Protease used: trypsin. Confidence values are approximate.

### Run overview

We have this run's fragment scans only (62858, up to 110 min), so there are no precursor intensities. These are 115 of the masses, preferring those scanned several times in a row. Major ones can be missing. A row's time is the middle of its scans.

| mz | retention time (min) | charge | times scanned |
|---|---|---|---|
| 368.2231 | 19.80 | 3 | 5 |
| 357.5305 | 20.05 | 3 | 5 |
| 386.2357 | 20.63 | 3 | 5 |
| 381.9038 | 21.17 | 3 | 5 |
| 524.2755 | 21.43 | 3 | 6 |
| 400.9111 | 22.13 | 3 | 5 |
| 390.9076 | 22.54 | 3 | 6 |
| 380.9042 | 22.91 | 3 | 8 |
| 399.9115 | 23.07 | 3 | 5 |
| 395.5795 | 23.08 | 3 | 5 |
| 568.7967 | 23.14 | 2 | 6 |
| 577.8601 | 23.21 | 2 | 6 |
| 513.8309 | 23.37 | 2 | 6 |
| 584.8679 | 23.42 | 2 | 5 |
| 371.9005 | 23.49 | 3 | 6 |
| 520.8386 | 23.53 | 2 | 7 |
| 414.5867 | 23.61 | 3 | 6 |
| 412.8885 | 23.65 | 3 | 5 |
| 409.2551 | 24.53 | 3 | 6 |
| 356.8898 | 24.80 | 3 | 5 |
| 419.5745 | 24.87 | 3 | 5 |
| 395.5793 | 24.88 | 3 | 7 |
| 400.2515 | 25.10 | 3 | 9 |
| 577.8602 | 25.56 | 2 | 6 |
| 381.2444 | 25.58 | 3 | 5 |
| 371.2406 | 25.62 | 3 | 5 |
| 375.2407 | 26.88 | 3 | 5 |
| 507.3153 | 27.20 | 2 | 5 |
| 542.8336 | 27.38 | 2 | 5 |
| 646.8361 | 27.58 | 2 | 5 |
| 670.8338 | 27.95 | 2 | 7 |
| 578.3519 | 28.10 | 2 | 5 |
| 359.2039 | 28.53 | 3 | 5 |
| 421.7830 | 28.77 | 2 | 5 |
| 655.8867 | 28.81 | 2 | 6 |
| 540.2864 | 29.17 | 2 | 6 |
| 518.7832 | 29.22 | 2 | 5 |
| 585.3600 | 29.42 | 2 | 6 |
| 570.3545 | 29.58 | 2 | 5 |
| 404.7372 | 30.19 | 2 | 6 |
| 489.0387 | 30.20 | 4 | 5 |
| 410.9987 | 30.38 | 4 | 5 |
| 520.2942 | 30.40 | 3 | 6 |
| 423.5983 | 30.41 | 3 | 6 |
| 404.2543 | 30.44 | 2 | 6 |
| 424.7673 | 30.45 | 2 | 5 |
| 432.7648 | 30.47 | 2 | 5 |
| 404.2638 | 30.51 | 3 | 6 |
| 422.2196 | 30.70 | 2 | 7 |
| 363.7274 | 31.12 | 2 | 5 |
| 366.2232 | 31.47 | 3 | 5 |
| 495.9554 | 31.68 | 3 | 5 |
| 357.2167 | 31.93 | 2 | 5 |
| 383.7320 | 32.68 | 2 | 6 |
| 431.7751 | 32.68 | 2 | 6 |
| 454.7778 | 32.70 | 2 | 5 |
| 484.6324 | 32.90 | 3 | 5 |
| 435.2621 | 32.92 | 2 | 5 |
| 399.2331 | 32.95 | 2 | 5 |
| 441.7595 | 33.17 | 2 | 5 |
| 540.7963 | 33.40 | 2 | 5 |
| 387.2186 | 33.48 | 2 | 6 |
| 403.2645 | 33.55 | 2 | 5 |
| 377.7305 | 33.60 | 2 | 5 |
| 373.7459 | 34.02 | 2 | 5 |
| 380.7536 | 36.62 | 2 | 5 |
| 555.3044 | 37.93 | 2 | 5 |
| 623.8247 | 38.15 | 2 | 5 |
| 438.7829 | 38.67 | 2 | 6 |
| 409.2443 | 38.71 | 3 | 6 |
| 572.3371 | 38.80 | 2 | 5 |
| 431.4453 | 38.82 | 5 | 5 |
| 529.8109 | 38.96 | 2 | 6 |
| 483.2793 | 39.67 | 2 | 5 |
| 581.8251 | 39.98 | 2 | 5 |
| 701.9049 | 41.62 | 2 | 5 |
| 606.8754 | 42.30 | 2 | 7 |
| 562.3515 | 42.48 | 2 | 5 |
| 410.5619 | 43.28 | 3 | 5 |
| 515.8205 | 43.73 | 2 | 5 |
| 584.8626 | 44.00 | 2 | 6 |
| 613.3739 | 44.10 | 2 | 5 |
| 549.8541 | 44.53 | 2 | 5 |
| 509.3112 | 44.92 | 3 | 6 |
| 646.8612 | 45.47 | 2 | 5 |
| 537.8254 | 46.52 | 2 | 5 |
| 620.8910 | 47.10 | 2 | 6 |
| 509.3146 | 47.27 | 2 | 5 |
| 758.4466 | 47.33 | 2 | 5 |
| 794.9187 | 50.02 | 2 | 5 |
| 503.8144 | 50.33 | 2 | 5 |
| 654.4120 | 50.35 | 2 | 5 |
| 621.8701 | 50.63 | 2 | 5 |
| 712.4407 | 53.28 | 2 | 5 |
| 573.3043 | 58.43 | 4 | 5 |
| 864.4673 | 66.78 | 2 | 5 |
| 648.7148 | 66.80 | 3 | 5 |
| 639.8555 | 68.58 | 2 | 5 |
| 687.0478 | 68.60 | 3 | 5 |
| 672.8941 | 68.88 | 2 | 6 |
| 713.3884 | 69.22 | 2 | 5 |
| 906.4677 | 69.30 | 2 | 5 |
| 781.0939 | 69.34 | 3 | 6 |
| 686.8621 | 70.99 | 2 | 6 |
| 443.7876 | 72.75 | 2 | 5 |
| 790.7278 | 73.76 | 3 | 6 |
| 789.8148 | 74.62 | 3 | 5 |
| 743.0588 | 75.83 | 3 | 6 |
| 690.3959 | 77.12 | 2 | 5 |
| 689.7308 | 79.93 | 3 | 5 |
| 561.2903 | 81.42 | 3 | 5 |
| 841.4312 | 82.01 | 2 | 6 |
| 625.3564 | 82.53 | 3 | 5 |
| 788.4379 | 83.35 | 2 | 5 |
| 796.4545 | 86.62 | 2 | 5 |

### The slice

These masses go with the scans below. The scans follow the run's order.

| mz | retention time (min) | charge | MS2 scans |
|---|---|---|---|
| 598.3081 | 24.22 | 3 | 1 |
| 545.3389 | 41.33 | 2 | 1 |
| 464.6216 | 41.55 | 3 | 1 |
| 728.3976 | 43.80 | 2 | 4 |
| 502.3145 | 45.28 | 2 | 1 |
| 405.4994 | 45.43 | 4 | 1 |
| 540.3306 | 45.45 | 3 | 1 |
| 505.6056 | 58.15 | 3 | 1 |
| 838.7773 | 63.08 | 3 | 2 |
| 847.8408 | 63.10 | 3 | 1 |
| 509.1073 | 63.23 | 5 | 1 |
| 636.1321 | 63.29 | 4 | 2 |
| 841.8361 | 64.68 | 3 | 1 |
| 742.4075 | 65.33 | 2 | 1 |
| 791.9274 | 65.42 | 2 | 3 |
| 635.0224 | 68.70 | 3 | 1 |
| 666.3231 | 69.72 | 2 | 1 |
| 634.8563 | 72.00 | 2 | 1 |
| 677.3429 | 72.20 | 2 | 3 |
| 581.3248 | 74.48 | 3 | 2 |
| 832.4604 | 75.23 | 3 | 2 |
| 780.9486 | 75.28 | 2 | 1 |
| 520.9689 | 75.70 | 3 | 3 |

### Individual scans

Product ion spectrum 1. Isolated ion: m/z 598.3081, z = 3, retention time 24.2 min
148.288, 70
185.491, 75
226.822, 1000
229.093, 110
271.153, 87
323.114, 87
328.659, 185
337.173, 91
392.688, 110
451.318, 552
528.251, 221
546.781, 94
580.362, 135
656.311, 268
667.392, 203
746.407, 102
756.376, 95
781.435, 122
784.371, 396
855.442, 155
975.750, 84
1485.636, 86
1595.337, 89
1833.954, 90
Proposed sequence: NRQEQQVENSEK[TMTpro]
Confidence: 99%
Marked peaks:
451.318	y1
784.371	b6
656.311	b5
528.251	b4
667.392	y3
328.659	b5^2
580.362	y2
781.435	y4
392.688	b6^2
756.376	a6
271.153	b2

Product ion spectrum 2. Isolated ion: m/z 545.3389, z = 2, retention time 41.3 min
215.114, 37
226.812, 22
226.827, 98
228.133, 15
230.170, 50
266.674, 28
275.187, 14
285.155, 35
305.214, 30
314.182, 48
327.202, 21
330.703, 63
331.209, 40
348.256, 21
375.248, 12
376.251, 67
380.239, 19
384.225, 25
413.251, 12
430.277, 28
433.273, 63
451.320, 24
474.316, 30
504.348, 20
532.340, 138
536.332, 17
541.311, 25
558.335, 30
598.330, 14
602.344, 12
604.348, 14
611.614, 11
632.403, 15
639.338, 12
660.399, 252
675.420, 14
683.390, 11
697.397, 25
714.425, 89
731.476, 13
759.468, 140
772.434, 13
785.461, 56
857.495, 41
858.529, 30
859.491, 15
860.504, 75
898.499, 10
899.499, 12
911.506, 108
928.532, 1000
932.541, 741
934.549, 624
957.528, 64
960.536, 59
Proposed sequence: [TMTpro]-AGVQVVGR
Confidence: 99%
Marked peaks:
660.399	b4
759.468	b5
532.340	b3
714.425	y7
376.251	b1
433.273	b2
314.182	y3-NH3
331.209	y3
215.114	y2-NH3
285.155	int. GVQ
858.529	b6
305.214	whole tag
558.335	y5
430.277	y4
697.397	y7-NH3
541.311	y5-NH3
384.225	int. GVQV
327.202	int. VQV
348.256	a1
504.348	a3
536.332	precursor-H2O^2
632.403	a4
731.476	a5
413.251	y4-NH3

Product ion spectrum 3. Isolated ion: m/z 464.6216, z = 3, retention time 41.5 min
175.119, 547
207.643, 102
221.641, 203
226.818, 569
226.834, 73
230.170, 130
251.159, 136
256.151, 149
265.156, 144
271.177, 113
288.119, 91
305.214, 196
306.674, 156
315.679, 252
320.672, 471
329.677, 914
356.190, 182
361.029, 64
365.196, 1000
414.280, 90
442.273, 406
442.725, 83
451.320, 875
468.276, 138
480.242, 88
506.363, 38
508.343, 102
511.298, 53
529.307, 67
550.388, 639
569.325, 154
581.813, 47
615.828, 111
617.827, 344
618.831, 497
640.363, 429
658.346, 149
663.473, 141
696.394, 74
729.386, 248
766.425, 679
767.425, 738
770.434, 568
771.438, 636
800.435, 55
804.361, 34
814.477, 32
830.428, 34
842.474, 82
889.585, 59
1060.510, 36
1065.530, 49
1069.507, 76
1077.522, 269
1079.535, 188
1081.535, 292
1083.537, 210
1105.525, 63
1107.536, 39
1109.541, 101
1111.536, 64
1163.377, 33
Proposed sequence: [TMTpro]-HSEALVK[TMTpro]
Confidence: 99%
Marked peaks:
365.196	b4^2
329.677	b3^2
451.320	y1
550.388	y2
320.672	b3-H2O^2
442.273	b1
729.386	b4
221.641	b1^2
305.214	whole tag
356.190	b4-H2O^2
256.151	b2-H2O^2
658.346	b3
265.156	b2^2
663.473	y3
288.119	int. SEA
414.280	a1
842.474	b5
529.307	b2
511.298	b2-H2O
814.477	a5

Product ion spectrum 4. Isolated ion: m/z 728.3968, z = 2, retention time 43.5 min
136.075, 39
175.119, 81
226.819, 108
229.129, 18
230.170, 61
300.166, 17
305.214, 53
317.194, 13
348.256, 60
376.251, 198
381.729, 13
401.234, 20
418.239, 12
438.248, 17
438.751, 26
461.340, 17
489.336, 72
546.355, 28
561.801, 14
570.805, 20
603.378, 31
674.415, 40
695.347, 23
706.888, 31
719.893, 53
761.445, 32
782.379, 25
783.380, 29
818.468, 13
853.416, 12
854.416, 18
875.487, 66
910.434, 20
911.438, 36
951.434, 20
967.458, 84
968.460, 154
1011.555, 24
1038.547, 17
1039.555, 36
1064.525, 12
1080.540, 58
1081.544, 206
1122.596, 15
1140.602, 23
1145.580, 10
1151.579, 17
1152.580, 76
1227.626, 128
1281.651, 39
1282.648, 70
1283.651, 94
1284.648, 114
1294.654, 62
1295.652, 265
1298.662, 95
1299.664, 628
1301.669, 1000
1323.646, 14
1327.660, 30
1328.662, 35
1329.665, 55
Proposed sequence: [TMTpro]-ALGGASGGYTAAR
Confidence: 99%
Marked peaks:
376.251	b1
967.458	y11
175.119	y1
489.336	b2
875.487	b8
348.256	a1
1080.540	y12
305.214	whole tag
674.415	b5
136.075	Imm-Y
761.445	b6
603.378	b4
546.355	b3
782.379	y8
695.347	y7
910.434	y10
229.129	y2-NH3
300.166	y3-NH3
1038.547	b9
461.340	a2
317.194	y3
818.468	b7
418.239	y4
853.416	y9

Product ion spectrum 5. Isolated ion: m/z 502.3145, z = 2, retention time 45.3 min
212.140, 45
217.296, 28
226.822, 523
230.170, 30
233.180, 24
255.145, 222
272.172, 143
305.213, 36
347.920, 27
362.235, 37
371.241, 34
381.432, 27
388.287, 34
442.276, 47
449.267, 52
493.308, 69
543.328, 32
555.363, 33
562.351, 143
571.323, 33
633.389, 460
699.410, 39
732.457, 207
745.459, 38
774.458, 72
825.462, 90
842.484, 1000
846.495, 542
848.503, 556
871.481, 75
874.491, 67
Proposed sequence: [TMTpro]-GSLAVPR
Confidence: 99%
Marked peaks:
633.389	b4
255.145	y2-NH3
732.457	b5
272.172	y2
562.351	b3
493.308	precursor-H2O^2
449.267	b2
442.276	y4
362.235	b1
305.213	whole tag
371.241	y3
555.363	y5

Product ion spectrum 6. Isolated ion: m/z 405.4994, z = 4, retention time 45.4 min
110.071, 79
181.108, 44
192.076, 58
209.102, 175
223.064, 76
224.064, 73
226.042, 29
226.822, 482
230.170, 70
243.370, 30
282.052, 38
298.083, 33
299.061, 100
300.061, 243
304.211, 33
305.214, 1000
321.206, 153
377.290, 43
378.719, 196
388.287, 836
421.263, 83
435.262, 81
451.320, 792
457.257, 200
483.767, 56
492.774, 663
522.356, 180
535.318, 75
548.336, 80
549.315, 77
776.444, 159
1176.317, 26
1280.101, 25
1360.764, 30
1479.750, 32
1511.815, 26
Proposed sequence: AHK[TMTpro]DLDLAK[TMTpro]
Confidence: 99%
Marked peaks:
305.214	whole tag
451.320	y1
492.774	b6^2
378.719	b4^2
522.356	y2
209.102	b2
776.444	int. K[TMTpro]DLD
321.206	b3^2
435.262	b5^2
110.071	Imm-H
549.315	b7^2
483.767	b6-H2O^2
181.108	a2

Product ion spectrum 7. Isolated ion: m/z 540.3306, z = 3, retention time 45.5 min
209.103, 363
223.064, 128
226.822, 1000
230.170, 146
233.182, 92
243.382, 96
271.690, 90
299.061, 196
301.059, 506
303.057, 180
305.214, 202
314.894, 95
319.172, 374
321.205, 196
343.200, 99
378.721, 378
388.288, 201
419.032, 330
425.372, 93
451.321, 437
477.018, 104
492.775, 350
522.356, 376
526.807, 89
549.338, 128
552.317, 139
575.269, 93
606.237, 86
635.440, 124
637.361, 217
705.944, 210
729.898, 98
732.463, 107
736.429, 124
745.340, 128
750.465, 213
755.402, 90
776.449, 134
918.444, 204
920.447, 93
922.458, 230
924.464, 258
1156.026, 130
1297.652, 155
Same neutral mass as scan 6, at another charge and at about the same time. Shared peaks include that scan's b2, b3^2, b4^2, b6^2, y1 and y2.
Proposed sequence: AHK[TMTpro]DLDLAK[TMTpro]
Confidence: 99%
Marked peaks:
451.321	y1
378.721	b4^2
522.356	y2
209.103	b2
492.775	b6^2
750.465	y4
705.944	y7^2
305.214	whole tag
321.205	b3^2
776.449	int. K[TMTpro]DLD
635.440	y3
732.463	y4-H2O

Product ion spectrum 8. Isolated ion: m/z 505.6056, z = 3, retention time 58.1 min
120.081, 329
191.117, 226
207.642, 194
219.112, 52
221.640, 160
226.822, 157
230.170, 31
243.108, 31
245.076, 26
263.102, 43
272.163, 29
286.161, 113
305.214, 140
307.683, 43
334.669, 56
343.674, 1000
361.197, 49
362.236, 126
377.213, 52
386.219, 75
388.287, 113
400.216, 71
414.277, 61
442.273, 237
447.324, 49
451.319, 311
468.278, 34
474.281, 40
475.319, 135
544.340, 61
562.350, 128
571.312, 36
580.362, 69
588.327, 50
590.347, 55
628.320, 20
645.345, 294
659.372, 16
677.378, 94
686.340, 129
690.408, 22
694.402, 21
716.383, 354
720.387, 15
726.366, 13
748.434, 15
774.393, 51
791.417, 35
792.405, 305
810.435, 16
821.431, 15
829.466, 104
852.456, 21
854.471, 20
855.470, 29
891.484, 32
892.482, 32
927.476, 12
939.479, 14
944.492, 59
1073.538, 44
Proposed sequence: [TMTpro]-HEDLAGNLWR
Confidence: 99%
Marked peaks:
343.674	b3^2
716.383	y6
645.345	y5
442.273	b1
221.640	b1^2
305.214	whole tag
686.340	b3
286.161	b2^2
829.466	y7
400.216	b4^2
414.277	a1
944.492	y8
334.669	b3-H2O^2
588.327	y4
361.197	y2
1073.538	y9
474.281	y3
571.312	b2
243.108	int. AGN
245.076	int. ED
852.456	b5-H2O
628.320	y5-NH3
927.476	b6
Likely co-fragmented peptide: [TMTpro]-GLSQGSGVAFDNEK[TMTpro] (4+, m/z 505.03): y1 451.319, b2 475.319, b3 562.350, y2 580.362, b4 690.408, y3 694.402, b7 891.484

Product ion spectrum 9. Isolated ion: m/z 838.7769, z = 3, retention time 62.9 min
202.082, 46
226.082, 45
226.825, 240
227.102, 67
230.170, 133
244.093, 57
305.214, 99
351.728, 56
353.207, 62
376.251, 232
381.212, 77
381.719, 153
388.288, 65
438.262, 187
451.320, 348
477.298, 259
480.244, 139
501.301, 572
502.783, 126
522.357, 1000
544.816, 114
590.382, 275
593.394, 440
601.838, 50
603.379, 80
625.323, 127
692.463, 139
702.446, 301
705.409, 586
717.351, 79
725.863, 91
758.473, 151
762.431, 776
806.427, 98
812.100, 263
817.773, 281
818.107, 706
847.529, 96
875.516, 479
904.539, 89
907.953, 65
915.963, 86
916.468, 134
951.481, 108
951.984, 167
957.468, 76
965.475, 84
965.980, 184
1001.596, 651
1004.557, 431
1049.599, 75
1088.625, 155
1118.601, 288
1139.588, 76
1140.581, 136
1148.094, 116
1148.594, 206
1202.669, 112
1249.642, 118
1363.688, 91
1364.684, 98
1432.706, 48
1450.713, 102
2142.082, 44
Proposed sequence: unassigned

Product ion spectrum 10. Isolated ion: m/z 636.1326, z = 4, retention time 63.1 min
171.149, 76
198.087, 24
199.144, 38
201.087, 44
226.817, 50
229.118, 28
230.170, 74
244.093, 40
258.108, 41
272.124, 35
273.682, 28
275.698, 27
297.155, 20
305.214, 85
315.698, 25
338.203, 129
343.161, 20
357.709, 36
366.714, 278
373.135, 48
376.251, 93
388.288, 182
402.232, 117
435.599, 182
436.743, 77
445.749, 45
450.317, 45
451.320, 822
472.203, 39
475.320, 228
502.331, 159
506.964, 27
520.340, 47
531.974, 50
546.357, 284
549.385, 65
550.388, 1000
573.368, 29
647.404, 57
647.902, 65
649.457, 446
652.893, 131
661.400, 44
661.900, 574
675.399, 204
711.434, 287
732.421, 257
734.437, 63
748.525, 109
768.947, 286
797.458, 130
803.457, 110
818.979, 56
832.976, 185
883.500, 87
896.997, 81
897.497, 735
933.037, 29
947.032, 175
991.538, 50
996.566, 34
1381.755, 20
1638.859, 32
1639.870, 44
Proposed sequence: [TMTpro]-AVAEGASK[TMTpro]VDGAEVVVK[TMTpro]
Confidence: 99%
Marked peaks:
550.388	y2
451.320	y1
897.497	b13^2
661.900	b8^2
649.457	y3
711.434	b9^2
768.947	b10^2
546.357	b3
732.421	b5
475.320	b2
675.399	b4
832.976	b12^2
947.032	b14^2
502.331	int. SK[TMTpro]-H2O
652.893	b8-H2O^2
797.458	b11^2
803.457	b6
748.525	y4
376.251	b1
305.214	whole tag
171.149	int. VV-CO
734.437	int. SK[TMTpro]VD
647.404	a4
373.135	int. DGAE
520.340	int. SK[TMTpro]
201.087	int. AE
258.108	int. AEG
244.093	int. DGA
199.144	int. VV
272.124	int. VDG
996.566	b15^2
229.118	int. EV
275.698	y2^2
343.161	int. VDGA

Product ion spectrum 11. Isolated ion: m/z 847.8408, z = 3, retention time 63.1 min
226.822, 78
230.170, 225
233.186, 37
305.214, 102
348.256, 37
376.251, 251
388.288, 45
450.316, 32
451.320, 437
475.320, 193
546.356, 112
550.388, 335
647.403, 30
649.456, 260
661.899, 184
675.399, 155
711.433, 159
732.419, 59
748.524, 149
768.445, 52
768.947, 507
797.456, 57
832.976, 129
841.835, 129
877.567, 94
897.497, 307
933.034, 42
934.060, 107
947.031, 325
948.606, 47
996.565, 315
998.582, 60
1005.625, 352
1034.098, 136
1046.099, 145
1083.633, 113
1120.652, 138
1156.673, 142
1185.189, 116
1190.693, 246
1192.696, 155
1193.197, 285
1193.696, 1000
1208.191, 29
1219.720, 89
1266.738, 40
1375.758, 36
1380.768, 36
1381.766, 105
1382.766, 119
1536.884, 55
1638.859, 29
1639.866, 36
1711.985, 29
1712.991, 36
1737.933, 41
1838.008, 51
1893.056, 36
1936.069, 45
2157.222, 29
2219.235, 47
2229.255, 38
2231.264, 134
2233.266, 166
The same neutral mass as scan 10, in a different charge state and at about the same time. Shared peaks include scan 10's b12^2, b13^2, b14^2, b15^2, y1, y2, y3 and y4.
Proposed sequence: [TMTpro]-AVAEGASK[TMTpro]VDGAEVVVK[TMTpro]
Confidence: 99%
Marked peaks:
768.947	b10^2
451.320	y1
1005.625	y7
550.388	y2
947.031	b14^2
996.565	b15^2
897.497	b13^2
649.456	y3
376.251	b1
475.320	b2
661.899	b8^2
711.433	b9^2
675.399	b4
748.524	y4
1046.099	b16^2
1120.652	y8
1034.098	y15^2
832.976	b12^2
841.835	precursor-H2O^3
1083.633	y16^2
546.356	b3
934.060	y13^2
305.214	whole tag
877.567	y5
1219.720	y9
998.582	y14^2
732.419	b5
797.456	b11^2
1536.884	b10
948.606	y6
348.256	a1
1893.056	b14
647.403	a4

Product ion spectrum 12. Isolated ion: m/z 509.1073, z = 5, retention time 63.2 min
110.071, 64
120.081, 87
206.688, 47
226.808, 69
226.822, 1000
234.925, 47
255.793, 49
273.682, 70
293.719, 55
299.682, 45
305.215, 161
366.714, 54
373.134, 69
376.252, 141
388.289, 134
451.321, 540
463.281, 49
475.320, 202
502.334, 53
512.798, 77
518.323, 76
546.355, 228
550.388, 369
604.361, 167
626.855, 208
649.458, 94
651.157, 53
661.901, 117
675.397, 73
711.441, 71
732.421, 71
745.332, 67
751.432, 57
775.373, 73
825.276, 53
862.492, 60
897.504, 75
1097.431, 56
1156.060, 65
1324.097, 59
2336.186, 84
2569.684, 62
The same neutral mass as scan 11, at another charge and at about the same time. Recurring here: that scan's b4, b5, b8^2, b9^2, b13^2, y1, y2 and y3.
Proposed sequence: [TMTpro]-AVAEGASK[TMTpro]VDGAEVVVK[TMTpro]
Confidence: 99%
Marked peaks:
451.321	y1
550.388	y2
546.355	b3
475.320	b2
305.215	whole tag
376.252	b1
661.901	b8^2
649.458	y3
897.504	b13^2
675.397	b4
711.441	b9^2
732.421	b5
373.134	int. DGAE

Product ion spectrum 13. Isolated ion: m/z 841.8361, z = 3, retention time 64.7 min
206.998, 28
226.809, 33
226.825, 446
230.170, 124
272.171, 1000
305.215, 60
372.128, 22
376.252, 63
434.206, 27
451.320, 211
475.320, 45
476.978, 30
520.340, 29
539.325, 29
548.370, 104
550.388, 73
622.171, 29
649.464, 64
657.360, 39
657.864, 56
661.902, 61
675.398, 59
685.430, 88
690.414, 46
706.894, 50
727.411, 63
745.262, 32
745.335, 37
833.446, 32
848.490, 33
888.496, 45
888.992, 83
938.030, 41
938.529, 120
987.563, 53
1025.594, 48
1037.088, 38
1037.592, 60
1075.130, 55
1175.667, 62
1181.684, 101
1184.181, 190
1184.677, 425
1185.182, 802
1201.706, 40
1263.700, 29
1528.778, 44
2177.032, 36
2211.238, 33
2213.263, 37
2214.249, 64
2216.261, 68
Compared with scan 12, this peptide measures about 18.01 Da lighter. Recurring here: that scan's b1, b2, b4, b8^2, y1, y2 and y3. Shifted by that mass, divided by the ion's charge: that scan's b13^2 to 888.496.
Proposed sequence: [TMTpro]-AVAEGASK[TMTpro]VD[Dehydrated]GAEVVVK[TMTpro]
Confidence: 60%
Alternative assignments: [TMTpro]-AVAEGASK[TMTpro]VDGAE[Dehydrated]VVVK[TMTpro] - 25%; none of these - 15%
The doubt is over which residue is modified.
Marked peaks (best match):
1184.677	y9-NH3
451.320	y1
888.992	b13^2 13C
550.388	y2
649.464	y3
376.252	b1
661.902	b8^2
1037.592	b16^2 13C
305.215	whole tag
675.398	b4
987.563	b15^2
475.320	b2
888.496	b13^2
938.030	b14^2
1201.706	y9
1037.088	b16^2

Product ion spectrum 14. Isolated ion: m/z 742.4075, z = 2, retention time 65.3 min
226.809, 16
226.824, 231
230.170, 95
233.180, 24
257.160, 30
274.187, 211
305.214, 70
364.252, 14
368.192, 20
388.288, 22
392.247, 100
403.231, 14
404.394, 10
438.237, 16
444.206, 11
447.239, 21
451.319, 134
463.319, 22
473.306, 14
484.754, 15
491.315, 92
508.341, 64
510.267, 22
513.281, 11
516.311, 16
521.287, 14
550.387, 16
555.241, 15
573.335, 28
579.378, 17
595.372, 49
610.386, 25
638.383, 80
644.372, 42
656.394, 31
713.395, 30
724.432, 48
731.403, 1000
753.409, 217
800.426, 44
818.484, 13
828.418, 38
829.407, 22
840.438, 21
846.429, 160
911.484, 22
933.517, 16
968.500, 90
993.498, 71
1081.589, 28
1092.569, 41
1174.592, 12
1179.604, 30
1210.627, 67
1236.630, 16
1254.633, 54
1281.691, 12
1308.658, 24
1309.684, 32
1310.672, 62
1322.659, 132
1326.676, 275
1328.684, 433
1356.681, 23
Proposed sequence: [TMTpro]-SVFN[Deamidated]SAGLEVR
Confidence: 99%
Marked peaks:
731.403	y7
753.409	b4
274.187	y2
846.429	y8
392.247	b1
491.315	b2
968.500	b7
638.383	b3
993.498	y9
305.214	whole tag
1210.627	b9
644.372	y6
1092.569	y10
828.418	y8-H2O
1309.684	b10
257.160	y2-NH3
713.395	y7-H2O
1081.589	b8
573.335	y5
610.386	a3
911.484	b6
463.319	a2
829.407	y8-NH3
840.438	b5
516.311	y4
364.252	a1
403.231	y3
473.306	b2-H2O
1281.691	a10

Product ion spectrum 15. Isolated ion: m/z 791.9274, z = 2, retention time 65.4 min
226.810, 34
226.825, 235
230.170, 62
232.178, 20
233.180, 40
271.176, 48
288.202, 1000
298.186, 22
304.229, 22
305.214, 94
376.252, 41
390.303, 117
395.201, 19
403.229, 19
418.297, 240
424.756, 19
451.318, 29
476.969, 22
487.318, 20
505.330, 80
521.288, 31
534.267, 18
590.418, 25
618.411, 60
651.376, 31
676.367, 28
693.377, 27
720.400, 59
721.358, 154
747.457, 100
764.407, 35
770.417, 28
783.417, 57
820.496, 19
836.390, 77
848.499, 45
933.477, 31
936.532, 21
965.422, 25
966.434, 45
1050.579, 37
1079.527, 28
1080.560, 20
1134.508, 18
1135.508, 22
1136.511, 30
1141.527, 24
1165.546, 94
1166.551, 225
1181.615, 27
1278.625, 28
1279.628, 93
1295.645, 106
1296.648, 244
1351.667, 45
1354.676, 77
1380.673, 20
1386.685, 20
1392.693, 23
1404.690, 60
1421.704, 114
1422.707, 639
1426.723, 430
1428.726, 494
Proposed sequence: [TMTpro]-ISIETSNMDIR
Confidence: 99%
Marked peaks:
288.202	y2
418.297	b1
390.303	a1
1295.645	b9
747.457	b4
305.214	whole tag
1165.546	y10
505.330	b2
836.390	y7
618.411	b3
783.417	precursor-NH3^2
271.176	y2-NH3
848.499	b5
1278.625	b9-NH3
965.422	y8
590.418	a3
487.318	b2-H2O
403.229	y3
534.267	y4

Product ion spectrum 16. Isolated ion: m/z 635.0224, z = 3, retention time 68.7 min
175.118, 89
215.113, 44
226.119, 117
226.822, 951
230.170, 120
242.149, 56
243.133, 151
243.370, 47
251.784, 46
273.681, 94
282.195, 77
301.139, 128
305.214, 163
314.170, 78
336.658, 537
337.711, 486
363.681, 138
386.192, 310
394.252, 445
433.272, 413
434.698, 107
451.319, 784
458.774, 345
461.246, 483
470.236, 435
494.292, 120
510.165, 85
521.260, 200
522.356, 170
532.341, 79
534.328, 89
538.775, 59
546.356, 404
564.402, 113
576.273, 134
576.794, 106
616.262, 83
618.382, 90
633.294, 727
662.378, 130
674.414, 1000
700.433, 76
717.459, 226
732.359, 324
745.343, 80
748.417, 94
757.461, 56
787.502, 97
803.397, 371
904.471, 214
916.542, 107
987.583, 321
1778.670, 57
Proposed sequence: [TMTpro]-QIQIEAIAVGN[Deamidated]GTAGR
Confidence: 99%
Marked peaks:
674.414	b3
633.294	y7
461.246	y5
433.272	b1
546.356	b2
803.397	y9
732.359	y8
987.583	b6
305.214	whole tag
576.273	y6
916.542	b5
787.502	b4
175.118	y1
616.262	y7-NH3
314.170	int. IEA
215.113	y2-NH3

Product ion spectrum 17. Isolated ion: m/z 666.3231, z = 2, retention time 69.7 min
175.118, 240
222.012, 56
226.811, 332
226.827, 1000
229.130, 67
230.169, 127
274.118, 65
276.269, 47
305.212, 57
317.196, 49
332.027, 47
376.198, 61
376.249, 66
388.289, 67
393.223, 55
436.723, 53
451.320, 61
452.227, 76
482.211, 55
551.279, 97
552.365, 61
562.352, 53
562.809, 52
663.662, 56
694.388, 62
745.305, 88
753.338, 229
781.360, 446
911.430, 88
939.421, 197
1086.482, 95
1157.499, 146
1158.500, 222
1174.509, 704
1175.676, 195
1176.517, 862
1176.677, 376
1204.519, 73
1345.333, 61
Proposed sequence: [TMTpro]-MDDSWFAR
Confidence: 98%
Marked peaks:
781.360	y6
175.118	y1
753.338	b4
939.421	b5
551.279	b2
1086.482	b6
229.130	y2-NH3
376.198	y3-NH3
305.212	whole tag
393.223	y3

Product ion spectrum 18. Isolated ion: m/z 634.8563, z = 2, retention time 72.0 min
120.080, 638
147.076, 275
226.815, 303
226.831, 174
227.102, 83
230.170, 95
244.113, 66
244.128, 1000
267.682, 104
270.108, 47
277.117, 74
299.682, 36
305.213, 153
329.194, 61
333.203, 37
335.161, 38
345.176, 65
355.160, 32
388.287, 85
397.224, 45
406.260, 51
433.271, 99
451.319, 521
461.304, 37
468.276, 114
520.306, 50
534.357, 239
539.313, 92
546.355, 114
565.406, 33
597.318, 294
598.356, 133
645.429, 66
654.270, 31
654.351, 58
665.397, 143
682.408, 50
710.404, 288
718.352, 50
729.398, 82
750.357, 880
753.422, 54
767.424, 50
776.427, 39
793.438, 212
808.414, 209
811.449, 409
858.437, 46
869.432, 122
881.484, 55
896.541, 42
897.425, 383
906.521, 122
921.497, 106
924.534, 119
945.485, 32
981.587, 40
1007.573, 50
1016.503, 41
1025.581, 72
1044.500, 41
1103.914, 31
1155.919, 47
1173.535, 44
Proposed sequence: [TMTpro]-YELTLTPQ
Confidence: 99%
Marked peaks:
244.128	y2
811.449	b4
597.318	b2
710.404	b3
147.076	y1
793.438	b4-H2O
305.213	whole tag
906.521	b5-H2O
924.534	b5
468.276	b1
227.102	y2-NH3
1025.581	b6
345.176	y3
1007.573	b6-H2O
682.408	a3
896.541	a5
Likely co-fragmented peptide: [TMTpro]-TNDDFFEMM[Oxidation]K[TMTpro] (3+, m/z 634.65): y1 451.319, b2 520.306, y2 598.356, y3 729.398, b4 750.357, y4 858.437, b5 897.425, b6 1044.500, b7 1173.535

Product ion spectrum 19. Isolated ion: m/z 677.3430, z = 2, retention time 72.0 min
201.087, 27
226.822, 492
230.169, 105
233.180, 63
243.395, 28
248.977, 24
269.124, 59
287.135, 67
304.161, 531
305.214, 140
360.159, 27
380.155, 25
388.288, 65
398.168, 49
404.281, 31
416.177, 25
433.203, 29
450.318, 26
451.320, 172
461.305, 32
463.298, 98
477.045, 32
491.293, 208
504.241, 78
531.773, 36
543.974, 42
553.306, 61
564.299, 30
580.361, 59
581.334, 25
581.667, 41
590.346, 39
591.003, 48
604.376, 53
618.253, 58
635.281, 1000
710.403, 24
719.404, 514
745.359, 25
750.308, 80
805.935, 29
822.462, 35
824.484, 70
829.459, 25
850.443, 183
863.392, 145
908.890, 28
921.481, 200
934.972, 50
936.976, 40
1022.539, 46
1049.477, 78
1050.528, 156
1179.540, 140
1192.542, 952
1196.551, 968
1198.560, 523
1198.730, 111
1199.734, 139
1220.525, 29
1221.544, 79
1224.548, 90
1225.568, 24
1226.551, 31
Proposed sequence: [TMTpro]-WLDMAEER
Confidence: 99%
Marked peaks:
635.281	y5
304.161	y2
719.404	b3
491.293	b1
921.481	b5
850.443	b4
1050.528	b6
863.392	y7
305.214	whole tag
463.298	a1
750.308	y6
504.241	y4
287.135	y2-NH3
618.253	y5-NH3
604.376	b2
433.203	y3
360.159	int. LDM
416.177	y3-NH3

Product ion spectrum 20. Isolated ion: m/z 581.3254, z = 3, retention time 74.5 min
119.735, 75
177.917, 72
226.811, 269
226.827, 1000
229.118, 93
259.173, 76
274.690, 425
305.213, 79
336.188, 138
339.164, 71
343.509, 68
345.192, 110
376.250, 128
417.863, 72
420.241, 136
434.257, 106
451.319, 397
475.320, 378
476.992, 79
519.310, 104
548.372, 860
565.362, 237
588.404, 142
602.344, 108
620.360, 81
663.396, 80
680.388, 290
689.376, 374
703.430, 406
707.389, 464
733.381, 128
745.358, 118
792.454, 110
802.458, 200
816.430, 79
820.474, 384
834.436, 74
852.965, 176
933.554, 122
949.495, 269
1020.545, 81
Proposed sequence: [TMTpro]-AVLDMDLDGGK[TMTpro]
Confidence: 99%
Marked peaks:
703.430	b4
451.319	y1
475.320	b2
680.388	y4
949.495	b6
565.362	y3
588.404	b3
376.250	b1
305.213	whole tag

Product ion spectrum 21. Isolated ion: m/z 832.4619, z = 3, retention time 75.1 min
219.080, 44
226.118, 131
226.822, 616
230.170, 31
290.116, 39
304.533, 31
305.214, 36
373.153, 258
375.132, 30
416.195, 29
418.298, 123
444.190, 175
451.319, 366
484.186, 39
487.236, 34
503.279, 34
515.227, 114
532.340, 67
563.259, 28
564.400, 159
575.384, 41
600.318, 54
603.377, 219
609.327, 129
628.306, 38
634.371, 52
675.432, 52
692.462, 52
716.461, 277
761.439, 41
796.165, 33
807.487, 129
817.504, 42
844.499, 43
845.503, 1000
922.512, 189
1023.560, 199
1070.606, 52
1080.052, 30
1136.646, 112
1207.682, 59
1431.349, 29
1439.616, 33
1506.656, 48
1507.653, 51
Proposed sequence: [TMTpro]-INALEPQM[Oxidation]AALTDDQLK[TMTpro]
Confidence: 99%
Marked peaks:
845.503	b5
451.319	y1
716.461	b4
373.153	int. PQM[Oxidation]
603.377	b3
1023.560	y6
922.512	y5
444.190	int. PQM[Oxidation]A
564.400	y2
226.118	int. PQ
807.487	y4
418.298	b1
515.227	int. PQM[Oxidation]AA
1136.646	y7
532.340	b2
1207.682	y8
1070.606	b7
675.432	y3-NH3
692.462	y3
219.080	int. M[Oxidation]A
817.504	a5
575.384	a3
290.116	int. M[Oxidation]AA
628.306	int. PQM[Oxidation]AAL
305.214	whole tag
503.279	y6-H2O^2

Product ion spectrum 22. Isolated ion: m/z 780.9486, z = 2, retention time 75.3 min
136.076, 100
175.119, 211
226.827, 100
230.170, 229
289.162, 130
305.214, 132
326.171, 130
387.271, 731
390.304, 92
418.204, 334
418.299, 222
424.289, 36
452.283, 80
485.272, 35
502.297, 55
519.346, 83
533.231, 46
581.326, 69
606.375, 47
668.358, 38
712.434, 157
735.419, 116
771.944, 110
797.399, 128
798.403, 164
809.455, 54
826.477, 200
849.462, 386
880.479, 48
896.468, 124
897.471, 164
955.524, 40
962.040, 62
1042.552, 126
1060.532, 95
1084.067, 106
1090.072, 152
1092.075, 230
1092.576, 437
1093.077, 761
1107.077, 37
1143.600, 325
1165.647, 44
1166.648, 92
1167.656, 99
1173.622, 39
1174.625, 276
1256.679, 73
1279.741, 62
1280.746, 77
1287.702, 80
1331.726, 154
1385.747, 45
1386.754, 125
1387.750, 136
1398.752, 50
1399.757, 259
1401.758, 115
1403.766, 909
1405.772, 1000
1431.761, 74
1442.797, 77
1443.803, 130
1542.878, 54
Proposed sequence: [TMTpro]-LTSENPIDLVR
Confidence: 99%
Marked peaks:
387.271	y3
849.462	b5
1143.600	y10
1174.625	b8
418.299	b1
175.119	y1
826.477	y7
712.434	y6
305.214	whole tag
326.171	int. PID
1042.552	y9
735.419	b4
771.944	precursor-H2O^2
390.304	a1
519.346	b2
1287.702	b9
502.297	y4
809.455	y7-NH3
606.375	b3
955.524	y8
485.272	y4-NH3
Likely co-fragmented peptide: [TMTpro]-FESEVYILSK[TMTpro]DEGGR (3+, m/z 779.76): y3 289.162, y4 418.204, y5 533.231, b2 581.326, b3 668.358, b4 797.399, b5 896.468, y8 1165.647

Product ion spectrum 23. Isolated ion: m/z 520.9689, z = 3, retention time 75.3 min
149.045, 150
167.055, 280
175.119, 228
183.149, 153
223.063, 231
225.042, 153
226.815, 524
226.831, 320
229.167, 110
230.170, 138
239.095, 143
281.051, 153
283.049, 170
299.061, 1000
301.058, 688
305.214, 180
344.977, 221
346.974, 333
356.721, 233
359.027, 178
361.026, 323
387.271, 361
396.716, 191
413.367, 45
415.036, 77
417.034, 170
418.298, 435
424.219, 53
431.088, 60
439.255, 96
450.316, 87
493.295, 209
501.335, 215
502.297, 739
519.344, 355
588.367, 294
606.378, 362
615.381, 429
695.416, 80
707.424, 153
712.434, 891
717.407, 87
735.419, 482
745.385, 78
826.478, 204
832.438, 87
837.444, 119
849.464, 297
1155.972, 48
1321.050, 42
Same neutral mass as scan 22, in a different charge state and at about the same time. Recurring here: scan 22's b3, b4, b5, y1, y3, y4, y6 and y7.
Proposed sequence: [TMTpro]-LTSENPIDLVR
Confidence: 99%
Marked peaks:
712.434	y6
502.297	y4
735.419	b4
418.298	b1
615.381	y5
606.378	b3
387.271	y3
519.344	b2
849.464	b5
588.367	b3-H2O
356.721	y6^2
175.119	y1
501.335	b2-H2O
826.478	y7
305.214	whole tag
707.424	a4
439.255	int. PIDL
717.407	b4-H2O
832.438	b5-NH3

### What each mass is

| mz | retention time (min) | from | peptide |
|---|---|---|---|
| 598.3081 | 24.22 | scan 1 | NRQEQQVENSEK[TMTpro] |
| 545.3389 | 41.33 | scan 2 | [TMTpro]-AGVQVVGR |
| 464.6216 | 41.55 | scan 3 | [TMTpro]-HSEALVK[TMTpro] |
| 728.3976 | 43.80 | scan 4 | [TMTpro]-ALGGASGGYTAAR |
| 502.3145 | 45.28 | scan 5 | [TMTpro]-GSLAVPR |
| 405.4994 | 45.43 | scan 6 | AHK[TMTpro]DLDLAK[TMTpro] |
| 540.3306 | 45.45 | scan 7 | AHK[TMTpro]DLDLAK[TMTpro] |
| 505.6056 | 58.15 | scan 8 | [TMTpro]-HEDLAGNLWR |
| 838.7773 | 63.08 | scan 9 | unlabelled |
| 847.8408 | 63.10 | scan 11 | [TMTpro]-AVAEGASK[TMTpro]VDGAEVVVK[TMTpro] |
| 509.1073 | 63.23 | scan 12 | [TMTpro]-AVAEGASK[TMTpro]VDGAEVVVK[TMTpro] |
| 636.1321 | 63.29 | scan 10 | [TMTpro]-AVAEGASK[TMTpro]VDGAEVVVK[TMTpro] |
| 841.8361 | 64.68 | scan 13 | [TMTpro]-AVAEGASK[TMTpro]VD[Dehydrated]GAEVVVK[TMTpro] (site uncertain) |
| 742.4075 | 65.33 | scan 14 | [TMTpro]-SVFN[Deamidated]SAGLEVR |
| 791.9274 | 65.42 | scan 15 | [TMTpro]-ISIETSNMDIR |
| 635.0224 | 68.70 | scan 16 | [TMTpro]-QIQIEAIAVGN[Deamidated]GTAGR |
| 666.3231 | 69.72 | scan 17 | [TMTpro]-MDDSWFAR |
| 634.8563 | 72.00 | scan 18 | [TMTpro]-YELTLTPQ |
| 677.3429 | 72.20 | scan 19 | [TMTpro]-WLDMAEER |
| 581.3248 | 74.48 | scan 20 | [TMTpro]-AVLDMDLDGGK[TMTpro] |
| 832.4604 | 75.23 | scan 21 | [TMTpro]-INALEPQM[Oxidation]AALTDDQLK[TMTpro] |
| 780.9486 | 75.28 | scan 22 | [TMTpro]-LTSENPIDLVR |
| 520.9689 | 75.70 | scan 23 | [TMTpro]-LTSENPIDLVR |